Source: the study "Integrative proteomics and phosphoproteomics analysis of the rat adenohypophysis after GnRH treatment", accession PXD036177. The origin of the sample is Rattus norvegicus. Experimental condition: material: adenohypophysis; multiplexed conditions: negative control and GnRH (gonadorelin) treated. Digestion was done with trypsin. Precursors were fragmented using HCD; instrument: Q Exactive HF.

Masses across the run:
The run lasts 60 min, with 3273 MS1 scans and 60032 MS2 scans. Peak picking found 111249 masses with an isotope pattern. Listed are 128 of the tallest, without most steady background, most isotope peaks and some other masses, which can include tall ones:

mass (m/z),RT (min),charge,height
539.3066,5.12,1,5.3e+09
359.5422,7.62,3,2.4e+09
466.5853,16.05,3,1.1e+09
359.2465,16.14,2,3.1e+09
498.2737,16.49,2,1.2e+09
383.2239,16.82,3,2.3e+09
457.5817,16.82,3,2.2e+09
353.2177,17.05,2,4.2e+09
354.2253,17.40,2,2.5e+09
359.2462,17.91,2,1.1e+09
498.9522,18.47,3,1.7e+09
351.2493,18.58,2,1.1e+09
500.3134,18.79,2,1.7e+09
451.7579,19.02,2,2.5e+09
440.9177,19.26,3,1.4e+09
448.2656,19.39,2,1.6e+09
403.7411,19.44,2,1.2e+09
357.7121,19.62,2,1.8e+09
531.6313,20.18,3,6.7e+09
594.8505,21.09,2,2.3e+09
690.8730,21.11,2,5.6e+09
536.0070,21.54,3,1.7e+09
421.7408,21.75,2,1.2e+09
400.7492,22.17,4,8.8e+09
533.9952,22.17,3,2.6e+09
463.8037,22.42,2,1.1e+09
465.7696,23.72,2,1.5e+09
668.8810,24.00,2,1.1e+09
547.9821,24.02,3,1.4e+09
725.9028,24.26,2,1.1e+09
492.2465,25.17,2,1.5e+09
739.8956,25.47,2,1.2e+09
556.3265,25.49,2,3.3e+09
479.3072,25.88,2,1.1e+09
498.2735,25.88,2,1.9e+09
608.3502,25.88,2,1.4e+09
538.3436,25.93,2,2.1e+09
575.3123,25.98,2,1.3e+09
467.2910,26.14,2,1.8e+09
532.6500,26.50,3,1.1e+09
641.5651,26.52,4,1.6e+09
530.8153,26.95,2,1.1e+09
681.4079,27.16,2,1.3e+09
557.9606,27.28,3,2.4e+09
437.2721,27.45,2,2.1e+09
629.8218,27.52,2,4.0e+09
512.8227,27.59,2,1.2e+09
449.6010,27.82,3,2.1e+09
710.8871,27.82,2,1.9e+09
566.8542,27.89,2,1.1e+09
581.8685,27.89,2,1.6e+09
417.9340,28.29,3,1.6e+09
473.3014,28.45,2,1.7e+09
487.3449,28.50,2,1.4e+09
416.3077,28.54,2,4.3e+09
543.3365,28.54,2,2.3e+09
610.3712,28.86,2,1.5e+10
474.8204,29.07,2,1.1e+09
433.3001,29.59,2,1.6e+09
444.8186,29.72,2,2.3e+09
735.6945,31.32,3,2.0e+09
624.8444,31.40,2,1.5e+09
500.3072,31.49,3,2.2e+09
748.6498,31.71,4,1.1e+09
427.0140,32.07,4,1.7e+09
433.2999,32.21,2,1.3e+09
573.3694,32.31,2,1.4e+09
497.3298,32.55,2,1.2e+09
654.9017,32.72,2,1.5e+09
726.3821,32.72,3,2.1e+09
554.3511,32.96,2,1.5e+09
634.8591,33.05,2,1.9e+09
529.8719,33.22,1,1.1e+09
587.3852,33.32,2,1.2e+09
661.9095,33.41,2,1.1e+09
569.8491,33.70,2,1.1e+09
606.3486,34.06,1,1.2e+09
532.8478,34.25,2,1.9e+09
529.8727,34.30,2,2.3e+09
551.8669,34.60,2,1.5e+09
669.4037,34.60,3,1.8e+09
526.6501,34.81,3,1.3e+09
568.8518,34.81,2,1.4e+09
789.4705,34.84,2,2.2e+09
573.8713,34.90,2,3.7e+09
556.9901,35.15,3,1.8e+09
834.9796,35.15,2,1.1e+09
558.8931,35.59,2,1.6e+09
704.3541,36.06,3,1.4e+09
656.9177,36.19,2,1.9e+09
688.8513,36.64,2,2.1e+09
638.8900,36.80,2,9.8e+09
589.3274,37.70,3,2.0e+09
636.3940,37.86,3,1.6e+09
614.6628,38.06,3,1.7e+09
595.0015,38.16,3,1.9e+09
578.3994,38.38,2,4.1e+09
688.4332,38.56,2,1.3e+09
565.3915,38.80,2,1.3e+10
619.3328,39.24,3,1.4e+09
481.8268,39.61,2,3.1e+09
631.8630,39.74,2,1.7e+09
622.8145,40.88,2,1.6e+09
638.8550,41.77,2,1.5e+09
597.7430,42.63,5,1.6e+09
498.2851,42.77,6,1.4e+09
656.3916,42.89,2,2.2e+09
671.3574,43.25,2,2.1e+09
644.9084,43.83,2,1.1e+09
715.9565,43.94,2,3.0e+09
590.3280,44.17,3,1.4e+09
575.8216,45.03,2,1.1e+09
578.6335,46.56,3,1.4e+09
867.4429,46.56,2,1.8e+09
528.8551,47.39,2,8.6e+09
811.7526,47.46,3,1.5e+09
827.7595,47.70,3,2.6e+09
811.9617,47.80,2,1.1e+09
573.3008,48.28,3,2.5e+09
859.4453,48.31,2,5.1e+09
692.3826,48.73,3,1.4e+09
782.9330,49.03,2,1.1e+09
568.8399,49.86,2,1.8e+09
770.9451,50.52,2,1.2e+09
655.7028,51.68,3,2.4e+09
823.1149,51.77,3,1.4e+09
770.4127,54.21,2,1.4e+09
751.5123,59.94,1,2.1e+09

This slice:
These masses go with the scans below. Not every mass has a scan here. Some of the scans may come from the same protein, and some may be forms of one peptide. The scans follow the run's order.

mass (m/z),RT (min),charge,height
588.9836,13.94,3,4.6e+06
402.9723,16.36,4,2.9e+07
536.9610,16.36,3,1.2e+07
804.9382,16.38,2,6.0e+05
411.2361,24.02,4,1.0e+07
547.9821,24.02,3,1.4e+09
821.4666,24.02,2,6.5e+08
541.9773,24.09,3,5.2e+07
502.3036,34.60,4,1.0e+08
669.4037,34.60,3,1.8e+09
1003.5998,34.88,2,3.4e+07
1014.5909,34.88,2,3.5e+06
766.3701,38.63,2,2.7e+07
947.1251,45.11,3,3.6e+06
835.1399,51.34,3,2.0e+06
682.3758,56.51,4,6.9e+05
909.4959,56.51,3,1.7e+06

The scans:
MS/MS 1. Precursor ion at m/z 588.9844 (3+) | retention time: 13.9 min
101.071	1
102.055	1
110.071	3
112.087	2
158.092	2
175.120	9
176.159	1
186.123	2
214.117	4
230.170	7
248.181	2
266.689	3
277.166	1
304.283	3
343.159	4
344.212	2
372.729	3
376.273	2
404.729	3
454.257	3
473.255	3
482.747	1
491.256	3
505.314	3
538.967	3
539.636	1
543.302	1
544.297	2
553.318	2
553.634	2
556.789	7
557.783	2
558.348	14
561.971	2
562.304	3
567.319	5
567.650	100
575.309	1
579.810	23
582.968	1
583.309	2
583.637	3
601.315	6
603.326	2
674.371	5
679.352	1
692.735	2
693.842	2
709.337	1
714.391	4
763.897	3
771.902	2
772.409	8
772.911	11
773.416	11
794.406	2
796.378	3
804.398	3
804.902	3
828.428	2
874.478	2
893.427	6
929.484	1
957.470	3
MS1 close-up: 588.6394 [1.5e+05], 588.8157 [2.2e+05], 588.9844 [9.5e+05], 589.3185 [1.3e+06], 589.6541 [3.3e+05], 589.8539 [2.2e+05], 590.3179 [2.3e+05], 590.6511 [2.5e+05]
Peak assignments:
immonium Q 101.071
immonium E 102.055
immonium R-NH3 112.087
y1-NH3+ 158.092
y1+ 175.120
whole tag 230.170
y2++ 266.689
b1+ 344.212
y4-CH4SO++ 372.729
y4++ 404.729
b2+ 473.255
parent-CH4SO+++ 567.650
parent-H2O+++ 582.968
parent-NH3+++ 583.309
b3+ 601.315
b4+ 714.391
b5+ 828.428
a6+ 929.484
b6+ 957.470
Rank 1: (tmt)-NEQINEEM(ox)K(tmt)R (high)

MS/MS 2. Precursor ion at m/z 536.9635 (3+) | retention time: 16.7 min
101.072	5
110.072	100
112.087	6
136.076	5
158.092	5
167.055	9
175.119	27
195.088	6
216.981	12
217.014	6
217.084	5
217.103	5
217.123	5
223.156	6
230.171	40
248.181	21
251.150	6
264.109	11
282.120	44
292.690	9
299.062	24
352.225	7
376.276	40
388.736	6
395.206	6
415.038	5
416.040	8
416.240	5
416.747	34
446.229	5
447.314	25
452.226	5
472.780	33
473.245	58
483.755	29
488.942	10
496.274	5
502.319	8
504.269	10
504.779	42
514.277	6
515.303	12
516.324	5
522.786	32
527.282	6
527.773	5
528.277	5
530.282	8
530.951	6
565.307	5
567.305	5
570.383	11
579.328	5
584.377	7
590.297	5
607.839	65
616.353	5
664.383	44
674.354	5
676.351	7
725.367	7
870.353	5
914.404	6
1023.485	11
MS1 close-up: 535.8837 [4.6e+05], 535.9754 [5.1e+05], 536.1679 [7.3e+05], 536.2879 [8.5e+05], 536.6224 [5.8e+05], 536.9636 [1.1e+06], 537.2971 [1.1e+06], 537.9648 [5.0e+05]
Peak assignments:
immonium H 110.072
immonium R-NH3 112.087
int GH 195.088
int HL-CO 223.156
whole tag 230.171
int HL 251.150
b3-H2O+ 264.109
b3+ 282.120
y4++ 352.225
y1+ 376.276
b4+ 395.206
y5++ 416.747
b5+ 452.226
y11+++ 488.942
y7-NH3++ 514.277
y7++ 522.786
b6+ 565.307
y8++ 579.328
y9++ 607.839
y10++ 664.383
Rank 1: SGHLGLPDEGNRK(tmt) (very high)

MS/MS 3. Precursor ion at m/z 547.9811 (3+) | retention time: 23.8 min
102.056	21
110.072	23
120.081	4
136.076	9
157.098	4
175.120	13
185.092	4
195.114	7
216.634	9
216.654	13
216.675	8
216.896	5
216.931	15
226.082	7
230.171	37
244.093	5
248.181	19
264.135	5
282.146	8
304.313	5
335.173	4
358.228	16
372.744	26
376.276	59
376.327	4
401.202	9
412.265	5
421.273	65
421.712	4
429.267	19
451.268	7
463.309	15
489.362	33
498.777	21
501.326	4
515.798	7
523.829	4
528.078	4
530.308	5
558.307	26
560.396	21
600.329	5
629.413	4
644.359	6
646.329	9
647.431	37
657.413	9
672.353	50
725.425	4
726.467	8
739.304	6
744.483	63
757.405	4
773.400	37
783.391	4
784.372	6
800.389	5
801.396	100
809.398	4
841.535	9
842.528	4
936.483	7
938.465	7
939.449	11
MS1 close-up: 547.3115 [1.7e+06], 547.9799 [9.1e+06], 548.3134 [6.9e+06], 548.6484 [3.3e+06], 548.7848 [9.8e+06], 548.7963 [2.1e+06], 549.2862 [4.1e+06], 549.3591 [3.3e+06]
Peak assignments:
immonium E 102.056
int PS-CO 157.098
int PS 185.092
int PP 195.114
int EN-H2O 226.082
whole tag 230.171
int EN 244.093
int PPS-H2O 264.135
int PPS 282.146
b1+ 358.228
y5++ 372.744
y1+ 376.276
y6-H2O++ 412.265
y6++ 421.273
b2+ 429.267
y2+ 489.362
a3+ 530.308
b3+ 558.307
y3+ 560.396
y4-H2O+ 629.413
a4+ 644.359
y4+ 647.431
b4+ 672.353
y5-H2O+ 726.467
y5+ 744.483
a5+ 773.400
b5-H2O+ 783.391
b5-NH3+ 784.372
b5+ 801.396
y6+ 841.535
Rank 1: (tmt)-QAENEPPSALK(tmt) (very high)

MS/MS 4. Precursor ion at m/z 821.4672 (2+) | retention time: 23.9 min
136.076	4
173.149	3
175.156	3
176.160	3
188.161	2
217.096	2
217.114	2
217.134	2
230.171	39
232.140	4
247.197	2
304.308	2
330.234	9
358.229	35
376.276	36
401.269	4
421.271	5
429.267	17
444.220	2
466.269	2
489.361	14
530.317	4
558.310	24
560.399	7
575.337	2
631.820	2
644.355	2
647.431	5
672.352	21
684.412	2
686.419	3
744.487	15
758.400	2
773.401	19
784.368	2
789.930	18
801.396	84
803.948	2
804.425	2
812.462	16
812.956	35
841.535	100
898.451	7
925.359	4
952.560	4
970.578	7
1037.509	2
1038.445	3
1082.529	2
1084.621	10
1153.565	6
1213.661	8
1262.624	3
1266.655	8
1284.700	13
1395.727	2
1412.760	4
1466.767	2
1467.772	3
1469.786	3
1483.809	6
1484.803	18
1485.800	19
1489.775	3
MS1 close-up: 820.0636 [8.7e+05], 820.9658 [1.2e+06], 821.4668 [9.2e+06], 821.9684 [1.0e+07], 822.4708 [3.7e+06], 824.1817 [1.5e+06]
Same neutral mass as scan 3, in a different charge state and at about the same time. Shared peaks include scan 3's b5+, y1+, y2+, y3+, y4+, y5+, y6+ and y6++.
Peak assignments:
whole tag 230.171
a1+ 330.234
b1+ 358.229
y1+ 376.276
a2+ 401.269
y6++ 421.271
b2+ 429.267
int PPSAL 466.269
y2+ 489.361
a3+ 530.317
b3+ 558.310
y3+ 560.399
a4+ 644.355
y4+ 647.431
b4+ 672.352
y5+ 744.487
a5+ 773.401
b5-NH3+ 784.368
b5+ 801.396
parent-H2O++ 812.462
parent-NH3++ 812.956
y6+ 841.535
b6+ 898.451
y7-H2O+ 952.560
y7+ 970.578
b8+ 1082.529
y8+ 1084.621
b9+ 1153.565
y9+ 1213.661
b10+ 1266.655
y10+ 1284.700
Rank 1: (tmt)-QAENEPPSALK(tmt) (very high)

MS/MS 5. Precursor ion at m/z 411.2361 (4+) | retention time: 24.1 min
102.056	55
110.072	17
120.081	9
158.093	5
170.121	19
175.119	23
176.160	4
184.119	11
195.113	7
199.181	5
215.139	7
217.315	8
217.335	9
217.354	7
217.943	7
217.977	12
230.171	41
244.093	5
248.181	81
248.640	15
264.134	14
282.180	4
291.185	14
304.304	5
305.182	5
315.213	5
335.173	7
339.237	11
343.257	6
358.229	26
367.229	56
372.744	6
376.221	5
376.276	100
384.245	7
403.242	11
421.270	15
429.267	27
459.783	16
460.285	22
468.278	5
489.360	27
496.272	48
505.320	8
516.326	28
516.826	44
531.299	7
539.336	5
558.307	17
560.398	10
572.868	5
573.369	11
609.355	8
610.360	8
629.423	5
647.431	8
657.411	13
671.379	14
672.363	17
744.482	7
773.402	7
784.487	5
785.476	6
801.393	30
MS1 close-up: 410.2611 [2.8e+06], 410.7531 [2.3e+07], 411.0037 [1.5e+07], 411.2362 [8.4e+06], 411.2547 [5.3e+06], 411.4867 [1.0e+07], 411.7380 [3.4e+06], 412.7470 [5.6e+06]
The same neutral mass as scan 4, in a different charge state and at about the same time. Shared peaks include scan 4's b3+, b5+, y1+, y2+, y3+, y4+, y5+ and y6++.
Peak assignments:
immonium E 102.056
whole tag 230.171
y4-H2O++ 315.213
b1+ 358.229
y5++ 372.744
y1+ 376.276
y6++ 421.270
b2+ 429.267
y2+ 489.360
b3+ 558.307
y3+ 560.398
y4-H2O+ 629.423
y4+ 647.431
y5+ 744.482
a5+ 773.402
b5+ 801.393
Rank 1: (tmt)-QAENEPPSALK(tmt) (very high)

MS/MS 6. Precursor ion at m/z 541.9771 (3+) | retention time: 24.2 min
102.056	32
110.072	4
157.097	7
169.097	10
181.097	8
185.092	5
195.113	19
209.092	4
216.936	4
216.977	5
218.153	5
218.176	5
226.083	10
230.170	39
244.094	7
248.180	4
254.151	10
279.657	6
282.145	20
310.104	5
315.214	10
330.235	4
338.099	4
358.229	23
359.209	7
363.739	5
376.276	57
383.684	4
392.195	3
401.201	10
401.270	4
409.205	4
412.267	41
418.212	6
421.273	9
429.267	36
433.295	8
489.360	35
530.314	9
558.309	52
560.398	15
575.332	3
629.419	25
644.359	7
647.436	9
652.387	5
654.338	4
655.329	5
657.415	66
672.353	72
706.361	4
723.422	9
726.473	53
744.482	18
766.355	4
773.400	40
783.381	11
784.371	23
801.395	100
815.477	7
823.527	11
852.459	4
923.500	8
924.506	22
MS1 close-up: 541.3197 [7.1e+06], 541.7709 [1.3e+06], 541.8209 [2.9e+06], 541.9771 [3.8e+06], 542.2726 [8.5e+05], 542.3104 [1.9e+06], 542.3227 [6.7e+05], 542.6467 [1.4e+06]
Peak assignments: no ion series assigned
Rank 1: unknown

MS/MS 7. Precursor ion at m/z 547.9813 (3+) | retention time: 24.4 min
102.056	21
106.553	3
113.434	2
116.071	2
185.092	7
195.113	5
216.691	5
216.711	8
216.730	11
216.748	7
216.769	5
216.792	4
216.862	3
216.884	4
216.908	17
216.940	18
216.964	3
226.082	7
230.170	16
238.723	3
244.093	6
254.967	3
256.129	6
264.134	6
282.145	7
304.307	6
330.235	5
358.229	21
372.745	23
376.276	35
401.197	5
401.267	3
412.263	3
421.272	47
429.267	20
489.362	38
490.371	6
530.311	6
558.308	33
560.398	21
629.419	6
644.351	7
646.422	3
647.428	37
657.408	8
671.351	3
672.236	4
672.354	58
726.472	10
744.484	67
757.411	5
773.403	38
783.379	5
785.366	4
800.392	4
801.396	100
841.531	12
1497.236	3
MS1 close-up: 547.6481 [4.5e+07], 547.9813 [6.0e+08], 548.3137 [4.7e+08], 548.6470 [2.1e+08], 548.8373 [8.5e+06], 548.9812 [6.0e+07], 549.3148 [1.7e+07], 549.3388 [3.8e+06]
The same precursor as scan 3. Shared peaks include that scan's y1+, y2+, y3+, y4+, y5+, y5++, y6+ and y6++.
Peak assignments:
immonium E 102.056
int PS 185.092
int PP 195.113
int EN-H2O 226.082
whole tag 230.170
int EN 244.093
int PSA 256.129
int PPS-H2O 264.134
int PPS 282.145
a1+ 330.235
b1+ 358.229
y5++ 372.745
y1+ 376.276
a2+ 401.267
y6-H2O++ 412.263
y6++ 421.272
b2+ 429.267
y2+ 489.362
a3+ 530.311
b3+ 558.308
y3+ 560.398
y4-H2O+ 629.419
y4+ 647.428
b4+ 672.354
y5-H2O+ 726.472
y5+ 744.484
a5+ 773.403
b5-H2O+ 783.379
b5+ 801.396
y6+ 841.531
Rank 1: (tmt)-QAENEPPSALK(tmt) (very high)

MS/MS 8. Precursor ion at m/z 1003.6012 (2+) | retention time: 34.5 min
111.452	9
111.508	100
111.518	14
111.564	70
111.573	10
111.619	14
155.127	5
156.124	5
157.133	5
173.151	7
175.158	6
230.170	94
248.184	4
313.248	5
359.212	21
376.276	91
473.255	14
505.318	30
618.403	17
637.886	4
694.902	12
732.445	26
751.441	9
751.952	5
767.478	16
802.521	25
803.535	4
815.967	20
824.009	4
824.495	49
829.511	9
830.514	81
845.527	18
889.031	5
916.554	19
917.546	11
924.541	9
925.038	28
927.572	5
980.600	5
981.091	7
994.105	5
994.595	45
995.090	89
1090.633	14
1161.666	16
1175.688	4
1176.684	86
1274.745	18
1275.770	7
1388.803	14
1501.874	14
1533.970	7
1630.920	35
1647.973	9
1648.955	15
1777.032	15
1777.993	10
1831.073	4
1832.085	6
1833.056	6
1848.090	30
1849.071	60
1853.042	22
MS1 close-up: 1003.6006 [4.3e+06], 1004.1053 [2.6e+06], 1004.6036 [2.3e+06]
Peak assignments:
whole tag 230.170
b1+ 359.212
y1+ 376.276
b2+ 473.255
y2+ 505.318
y3+ 618.403
b7++ 637.886
b8++ 694.902
y4+ 732.445
b9++ 751.441
y9++ 767.478
a3+ 802.521
b10++ 815.967
y10++ 824.495
b3+ 830.514
y5+ 845.527
y6+ 916.554
b4+ 927.572
parent-H2O++ 994.595
parent-NH3++ 995.090
b5+ 1090.633
b6+ 1161.666
y8+ 1176.684
b7+ 1274.745
b8+ 1388.803
b9+ 1501.874
b10+ 1630.920
y10+ 1647.973
Rank 1: (tmt)-ENK(tmt)PYALNLEK(tmt) (very high)

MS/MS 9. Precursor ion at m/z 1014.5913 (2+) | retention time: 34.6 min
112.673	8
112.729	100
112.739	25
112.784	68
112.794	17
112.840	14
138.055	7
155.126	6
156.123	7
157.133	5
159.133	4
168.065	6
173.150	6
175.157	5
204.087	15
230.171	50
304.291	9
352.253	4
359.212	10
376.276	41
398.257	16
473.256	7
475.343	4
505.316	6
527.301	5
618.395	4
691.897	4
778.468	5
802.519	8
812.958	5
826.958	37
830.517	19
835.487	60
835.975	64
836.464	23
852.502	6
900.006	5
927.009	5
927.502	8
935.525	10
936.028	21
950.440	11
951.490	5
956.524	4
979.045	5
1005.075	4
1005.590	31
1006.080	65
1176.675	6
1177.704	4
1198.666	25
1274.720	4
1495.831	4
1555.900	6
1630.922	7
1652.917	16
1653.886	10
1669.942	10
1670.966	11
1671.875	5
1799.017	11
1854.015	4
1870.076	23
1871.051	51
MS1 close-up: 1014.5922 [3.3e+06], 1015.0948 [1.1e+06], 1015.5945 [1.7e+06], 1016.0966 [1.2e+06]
Compared with scan 8, the neutral mass is about 21.98 Da heavier. The peaks in common include that scan's b1+, b2+, b3+ and y1+. Moved by the same mass, divided by the ion's charge: scan 8's b10+ to 1652.917, b10++ to 826.958, y2+ to 527.301, y8+ to 1198.666, y9++ to 778.468.
Peak assignments:
whole tag 230.171
b1+ 359.212
y1+ 376.276
b2+ 473.256
y2+ 527.301
y9++ 778.468
a3+ 802.519
b10++ 826.958
b3+ 830.517
y10++ 835.487
parent-H2O++ 1005.590
parent-NH3++ 1006.080
y8+ 1198.666
y9+ 1555.900
b10+ 1652.917
y10+ 1669.942
Rank 1: (tmt)-ENK(tmt)PYALNLEK(tmt) with a sodium ion in place of a proton (+21.982 Da); the site is not settled (high)

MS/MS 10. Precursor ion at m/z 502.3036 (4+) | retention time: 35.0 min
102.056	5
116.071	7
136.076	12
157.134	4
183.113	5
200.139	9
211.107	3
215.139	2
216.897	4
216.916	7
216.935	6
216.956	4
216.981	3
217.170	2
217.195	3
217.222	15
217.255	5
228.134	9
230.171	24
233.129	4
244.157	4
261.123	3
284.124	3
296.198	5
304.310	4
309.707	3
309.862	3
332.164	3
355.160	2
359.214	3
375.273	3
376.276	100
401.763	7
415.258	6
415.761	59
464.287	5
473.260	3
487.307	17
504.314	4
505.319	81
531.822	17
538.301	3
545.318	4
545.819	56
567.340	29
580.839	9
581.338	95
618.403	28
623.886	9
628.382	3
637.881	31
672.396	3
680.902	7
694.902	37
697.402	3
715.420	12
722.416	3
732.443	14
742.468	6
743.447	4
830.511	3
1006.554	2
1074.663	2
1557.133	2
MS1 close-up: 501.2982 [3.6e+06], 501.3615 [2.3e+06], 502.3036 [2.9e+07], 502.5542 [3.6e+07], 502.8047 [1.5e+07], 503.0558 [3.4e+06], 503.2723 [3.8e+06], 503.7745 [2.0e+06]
Same neutral mass as scan 8, in a different charge state. The peaks in common include that scan's b2+, b3+, b7++, b8++, y1+, y2+, y3+ and y4+.
Peak assignments:
immonium E 102.056
immonium Y 136.076
int LN-CO 200.139
int LN 228.134
whole tag 230.171
int PY-CO 233.129
y2-H2O++ 244.157
int PY 261.123
y3++ 309.707
b1+ 359.214
y1+ 376.276
b3++ 415.761
b4++ 464.287
b2+ 473.260
y2-H2O+ 487.307
y2+ 505.319
b5++ 545.819
b6++ 581.338
y3+ 618.403
b7++ 637.881
b8++ 694.902
y4-NH3+ 715.420
y4+ 732.443
b3+ 830.511
Rank 1: (tmt)-ENK(tmt)PYALNLEK(tmt) (very high)

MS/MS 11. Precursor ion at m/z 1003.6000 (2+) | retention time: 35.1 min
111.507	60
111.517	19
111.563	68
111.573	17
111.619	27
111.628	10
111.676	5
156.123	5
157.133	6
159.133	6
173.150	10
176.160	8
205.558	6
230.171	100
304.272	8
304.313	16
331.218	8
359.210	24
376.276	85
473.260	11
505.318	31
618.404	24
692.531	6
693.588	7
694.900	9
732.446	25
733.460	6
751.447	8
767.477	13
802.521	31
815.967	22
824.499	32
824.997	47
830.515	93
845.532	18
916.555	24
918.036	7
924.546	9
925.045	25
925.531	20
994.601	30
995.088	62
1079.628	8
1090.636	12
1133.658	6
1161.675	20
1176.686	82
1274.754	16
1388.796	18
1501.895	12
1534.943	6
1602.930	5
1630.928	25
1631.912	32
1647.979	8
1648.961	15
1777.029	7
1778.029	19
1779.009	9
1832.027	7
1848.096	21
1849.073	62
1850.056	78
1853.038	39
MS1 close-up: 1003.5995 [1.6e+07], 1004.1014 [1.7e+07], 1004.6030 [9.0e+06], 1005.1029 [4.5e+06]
Same neutral mass as scan 10, in a different charge state and at about the same time. Recurring here: that scan's b1+, b2+, b3+, b8++, y1+, y2+, y3+ and y4+.
Peak assignments:
whole tag 230.171
a1+ 331.218
b1+ 359.210
y1+ 376.276
b2+ 473.260
y2+ 505.318
y3+ 618.404
b8++ 694.900
y4+ 732.446
b9++ 751.447
y9++ 767.477
a3+ 802.521
b10++ 815.967
y10++ 824.499
y10++ 13C 824.997
b3+ 830.515
y5+ 845.532
parent-H2O++ 994.601
parent-NH3++ 995.088
y7+ 1079.628
b5+ 1090.636
b6+ 1161.675
y8+ 1176.686
b7+ 1274.754
b8+ 1388.796
b9+ 1501.895
a10+ 1602.930
b10+ 1630.928
y10+ 1647.979
Rank 1: (tmt)-ENK(tmt)PYALNLEK(tmt) (very high)

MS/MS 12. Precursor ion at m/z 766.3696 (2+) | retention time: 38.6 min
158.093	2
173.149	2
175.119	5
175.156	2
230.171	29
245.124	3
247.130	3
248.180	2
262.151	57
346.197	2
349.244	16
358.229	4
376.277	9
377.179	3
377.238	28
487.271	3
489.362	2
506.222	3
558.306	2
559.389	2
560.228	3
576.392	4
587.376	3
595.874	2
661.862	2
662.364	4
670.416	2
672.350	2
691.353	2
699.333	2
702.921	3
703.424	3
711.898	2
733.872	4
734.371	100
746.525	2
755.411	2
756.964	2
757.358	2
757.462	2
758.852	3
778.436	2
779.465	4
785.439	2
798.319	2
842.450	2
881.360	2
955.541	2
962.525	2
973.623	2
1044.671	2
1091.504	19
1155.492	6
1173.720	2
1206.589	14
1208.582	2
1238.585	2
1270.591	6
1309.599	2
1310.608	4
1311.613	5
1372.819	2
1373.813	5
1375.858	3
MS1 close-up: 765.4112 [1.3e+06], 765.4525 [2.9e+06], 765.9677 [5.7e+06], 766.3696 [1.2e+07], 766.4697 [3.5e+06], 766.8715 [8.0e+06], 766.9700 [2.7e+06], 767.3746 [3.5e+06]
Peak assignments:
y1-NH3+ 158.093
y1+ 175.119
whole tag 230.171
y2-NH3+ 245.124
y2+ 262.151
a1+ 349.244
y3+ 377.179
b1+ 377.238
y4+ 506.222
a3+ 559.389
b3+ 587.376
b4-CH4SO+ 670.416
parent-CH4SO++ 734.371
parent-H2O++ 757.358
y6+ 798.319
y7-CH4SO+ 881.360
b6-CH4SO+ 962.525
y9-CH4SO+ 1091.504
y9+ 1155.492
b8-CH4SO+ 1206.589
b8+ 1270.591
Rank 1: (tmt)-FPLM(ox)YEEN(deam)SR (very high)

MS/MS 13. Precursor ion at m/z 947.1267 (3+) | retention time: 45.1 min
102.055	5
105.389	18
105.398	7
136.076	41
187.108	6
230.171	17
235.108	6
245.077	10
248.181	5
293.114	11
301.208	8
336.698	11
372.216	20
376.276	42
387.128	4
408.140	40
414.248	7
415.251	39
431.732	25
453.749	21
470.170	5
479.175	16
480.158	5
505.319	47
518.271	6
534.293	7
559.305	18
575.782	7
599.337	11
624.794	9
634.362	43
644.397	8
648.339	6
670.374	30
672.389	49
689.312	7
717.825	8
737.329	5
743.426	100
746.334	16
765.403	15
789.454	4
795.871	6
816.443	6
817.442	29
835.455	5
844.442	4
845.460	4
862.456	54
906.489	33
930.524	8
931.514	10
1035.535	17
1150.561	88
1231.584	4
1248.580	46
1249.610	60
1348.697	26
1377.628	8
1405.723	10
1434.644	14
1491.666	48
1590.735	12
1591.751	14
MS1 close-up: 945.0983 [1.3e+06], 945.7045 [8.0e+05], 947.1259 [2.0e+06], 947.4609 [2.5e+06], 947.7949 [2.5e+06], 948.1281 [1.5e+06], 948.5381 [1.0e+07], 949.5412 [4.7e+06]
Peak assignments:
immonium E 102.055
immonium Y 136.076
whole tag 230.171
int AY 235.108
int ED 245.077
int YE 293.114
y1+ 376.276
int DW(ox)S(-h2o) 387.128
int YED 408.140
y5++ 431.732
int AYED 479.175
y2+ 505.319
b3+ 559.305
y8++ 624.794
y3+ 634.362
a4+ 644.397
b4+ 672.389
y9++ 689.312
y10++ 717.825
y11-H2O++ 737.329
b5+ 743.426
y11++ 746.334
y4+ 765.403
y12++ 795.871
y5-H2O+ 844.442
y5+ 862.456
b6+ 906.489
b7+ 1035.535
b8+ 1150.561
y8+ 1248.580
b10+ 1348.697
y9+ 1377.628
b11+ 1405.723
y10+ 1434.644
y11+ 1491.666
y12+ 1590.735
y12+ 13C 1591.751
Rank 1: (tmt)-TNNIAYEDVVGGEDW(ox)S(-h2o)PMEEK(tmt) (high)

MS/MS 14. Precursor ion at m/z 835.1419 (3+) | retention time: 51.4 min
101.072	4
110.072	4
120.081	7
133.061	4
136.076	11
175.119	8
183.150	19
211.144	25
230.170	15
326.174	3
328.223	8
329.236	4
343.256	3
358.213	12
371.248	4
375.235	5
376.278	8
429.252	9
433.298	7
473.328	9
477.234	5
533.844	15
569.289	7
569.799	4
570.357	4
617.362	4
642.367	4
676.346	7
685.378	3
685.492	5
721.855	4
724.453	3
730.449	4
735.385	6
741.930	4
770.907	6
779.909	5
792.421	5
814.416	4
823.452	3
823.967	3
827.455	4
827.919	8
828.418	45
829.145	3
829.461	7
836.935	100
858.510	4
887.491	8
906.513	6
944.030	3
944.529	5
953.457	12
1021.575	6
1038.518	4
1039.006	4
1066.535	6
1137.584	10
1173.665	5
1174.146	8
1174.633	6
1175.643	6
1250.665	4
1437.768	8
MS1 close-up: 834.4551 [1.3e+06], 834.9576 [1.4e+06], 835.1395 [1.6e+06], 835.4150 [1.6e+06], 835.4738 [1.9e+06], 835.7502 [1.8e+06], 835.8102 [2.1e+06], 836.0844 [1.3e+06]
Peak assignments:
immonium Q 101.072
immonium Y 136.076
y1+ 175.119
whole tag 230.170
b1+ 343.256
y3-NH3+ 358.213
b4++ 371.248
y3+ 375.235
y5+ 617.362
b10++ 685.378
b4-NH3+ 724.453
y6+ 730.449
b11++ 741.930
b12++ 823.452
parent-H2O+++ 829.145
parent-NH3+++ 829.461
y7+ 858.510
b13++ 887.491
b14++ 944.030
b14++ 13C 944.529
y8+ 1021.575
y12+ 1437.768
Rank 1: (tmt)-LLERPLDSQ(deam)SIYQLIEISR (high)

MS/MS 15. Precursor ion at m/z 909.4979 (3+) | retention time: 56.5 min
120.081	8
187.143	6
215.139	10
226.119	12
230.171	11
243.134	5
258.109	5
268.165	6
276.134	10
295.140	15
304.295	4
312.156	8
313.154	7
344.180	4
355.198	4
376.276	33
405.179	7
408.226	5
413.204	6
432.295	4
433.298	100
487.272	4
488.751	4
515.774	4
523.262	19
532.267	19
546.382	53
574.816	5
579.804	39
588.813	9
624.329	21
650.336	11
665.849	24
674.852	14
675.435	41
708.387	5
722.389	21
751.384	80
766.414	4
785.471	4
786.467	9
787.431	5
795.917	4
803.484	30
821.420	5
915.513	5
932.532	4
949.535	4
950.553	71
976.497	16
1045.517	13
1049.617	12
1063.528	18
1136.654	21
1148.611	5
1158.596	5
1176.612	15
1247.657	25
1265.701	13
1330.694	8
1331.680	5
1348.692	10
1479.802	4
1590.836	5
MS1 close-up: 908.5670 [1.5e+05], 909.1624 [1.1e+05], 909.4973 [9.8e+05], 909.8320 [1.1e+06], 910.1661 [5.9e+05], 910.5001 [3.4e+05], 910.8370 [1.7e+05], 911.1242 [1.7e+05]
Peak assignments:
immonium F 120.081
int TL-CO 187.143
int TL 215.139
int PQ 226.119
whole tag 230.171
int LE 243.134
int QE 258.109
int FQ 276.134
int PQS-H2O 295.140
int PQS 313.154
int TLE 344.180
y1+ 376.276
int FQE 405.179
y2+ 433.298
b2+ 487.272
y3+ 546.382
b3+ 650.336
b4+ 751.384
y5-H2O+ 785.471
y5+ 803.484
y6+ 950.553
b6+ 976.497
b7-H2O+ 1045.517
y7+ 1049.617
b7+ 1063.528
y8+ 1136.654
a8+ 1148.611
b8-H2O+ 1158.596
b8+ 1176.612
b9+ 1247.657
y9+ 1265.701
b10-H2O+ 1330.694
b10-NH3+ 1331.680
b10+ 1348.692
b12+ 1590.836
Rank 1: (tmt)-EQYTPQSLATLESVFQELGK(tmt) (very high)

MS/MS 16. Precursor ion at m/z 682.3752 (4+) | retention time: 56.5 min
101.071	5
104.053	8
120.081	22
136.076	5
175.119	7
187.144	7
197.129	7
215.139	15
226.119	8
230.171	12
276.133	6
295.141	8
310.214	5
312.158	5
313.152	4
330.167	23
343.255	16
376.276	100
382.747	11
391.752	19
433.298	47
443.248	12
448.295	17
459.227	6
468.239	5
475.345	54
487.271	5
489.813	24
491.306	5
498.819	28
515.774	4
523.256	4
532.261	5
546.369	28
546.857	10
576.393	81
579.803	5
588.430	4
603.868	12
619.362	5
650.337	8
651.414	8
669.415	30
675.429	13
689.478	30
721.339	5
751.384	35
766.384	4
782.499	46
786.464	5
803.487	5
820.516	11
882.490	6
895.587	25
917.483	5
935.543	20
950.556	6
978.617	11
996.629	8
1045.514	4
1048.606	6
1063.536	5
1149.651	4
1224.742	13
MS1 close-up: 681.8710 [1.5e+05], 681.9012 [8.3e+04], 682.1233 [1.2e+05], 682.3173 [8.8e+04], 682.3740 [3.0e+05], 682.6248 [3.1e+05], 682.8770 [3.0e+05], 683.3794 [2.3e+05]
Same neutral mass as scan 15, in a different charge state and at about the same time. Shared peaks include that scan's b2+, b3+, b4+, b7+, y1+, y2+, y5+ and y6+.
Peak assignments:
immonium Q 101.071
immonium F 120.081
immonium Y 136.076
whole tag 230.171
int PQS-H2O 295.141
int LES-H2O 312.158
int PQS 313.152
int LES 330.167
y1+ 376.276
y2+ 433.298
b2+ 487.271
b3+ 650.337
y4+ 675.429
b4+ 751.384
y5-NH3+ 786.464
y5+ 803.487
y6+ 950.556
b7-H2O+ 1045.514
b7+ 1063.536
Rank 1: (tmt)-EQYTPQSLATLESVFQELGK(tmt) (high)

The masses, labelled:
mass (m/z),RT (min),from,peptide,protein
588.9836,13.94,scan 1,(tmt)-NEQINEEM(ox)K(tmt)R,Scg2
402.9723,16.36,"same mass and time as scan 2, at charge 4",SGHLGLPDEGNRK(tmt),Scg2
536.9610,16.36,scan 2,SGHLGLPDEGNRK(tmt),Scg2
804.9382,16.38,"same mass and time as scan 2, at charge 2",SGHLGLPDEGNRK(tmt),Scg2
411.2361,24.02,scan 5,(tmt)-QAENEPPSALK(tmt),Scg2
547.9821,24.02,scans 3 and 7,(tmt)-QAENEPPSALK(tmt),Scg2
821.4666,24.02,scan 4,(tmt)-QAENEPPSALK(tmt),Scg2
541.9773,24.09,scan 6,unlabelled,-
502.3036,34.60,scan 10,(tmt)-ENK(tmt)PYALNLEK(tmt),Scg2
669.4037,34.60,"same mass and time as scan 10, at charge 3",(tmt)-ENK(tmt)PYALNLEK(tmt),Scg2
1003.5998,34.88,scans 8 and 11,(tmt)-ENK(tmt)PYALNLEK(tmt),Scg2
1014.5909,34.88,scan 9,(tmt)-ENK(tmt)PYALNLEK(tmt) + a sodium ion in place of a proton (+21.982 Da) (site open),Scg2
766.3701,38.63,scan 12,(tmt)-FPLM(ox)YEEN(deam)SR,Scg2
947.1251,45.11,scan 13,(tmt)-TNNIAYEDVVGGEDW(ox)S(-h2o)PMEEK(tmt),Scg2
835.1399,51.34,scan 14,(tmt)-LLERPLDSQ(deam)SIYQLIEISR,Scg2
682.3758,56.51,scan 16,(tmt)-EQYTPQSLATLESVFQELGK(tmt),Scg2
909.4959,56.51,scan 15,(tmt)-EQYTPQSLATLESVFQELGK(tmt),Scg2

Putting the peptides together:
- Scans 1, 2, 3, 4, 5, 7, 8, 9, 10, 11, 12, 13, 14, 15 and 16: 8 peptides of Secretogranin-2 (Scg2, P10362). These scans cover residues 122-143, 168-177, 190-209, 238-258, 277-299 and 340-358 of its 619 residues.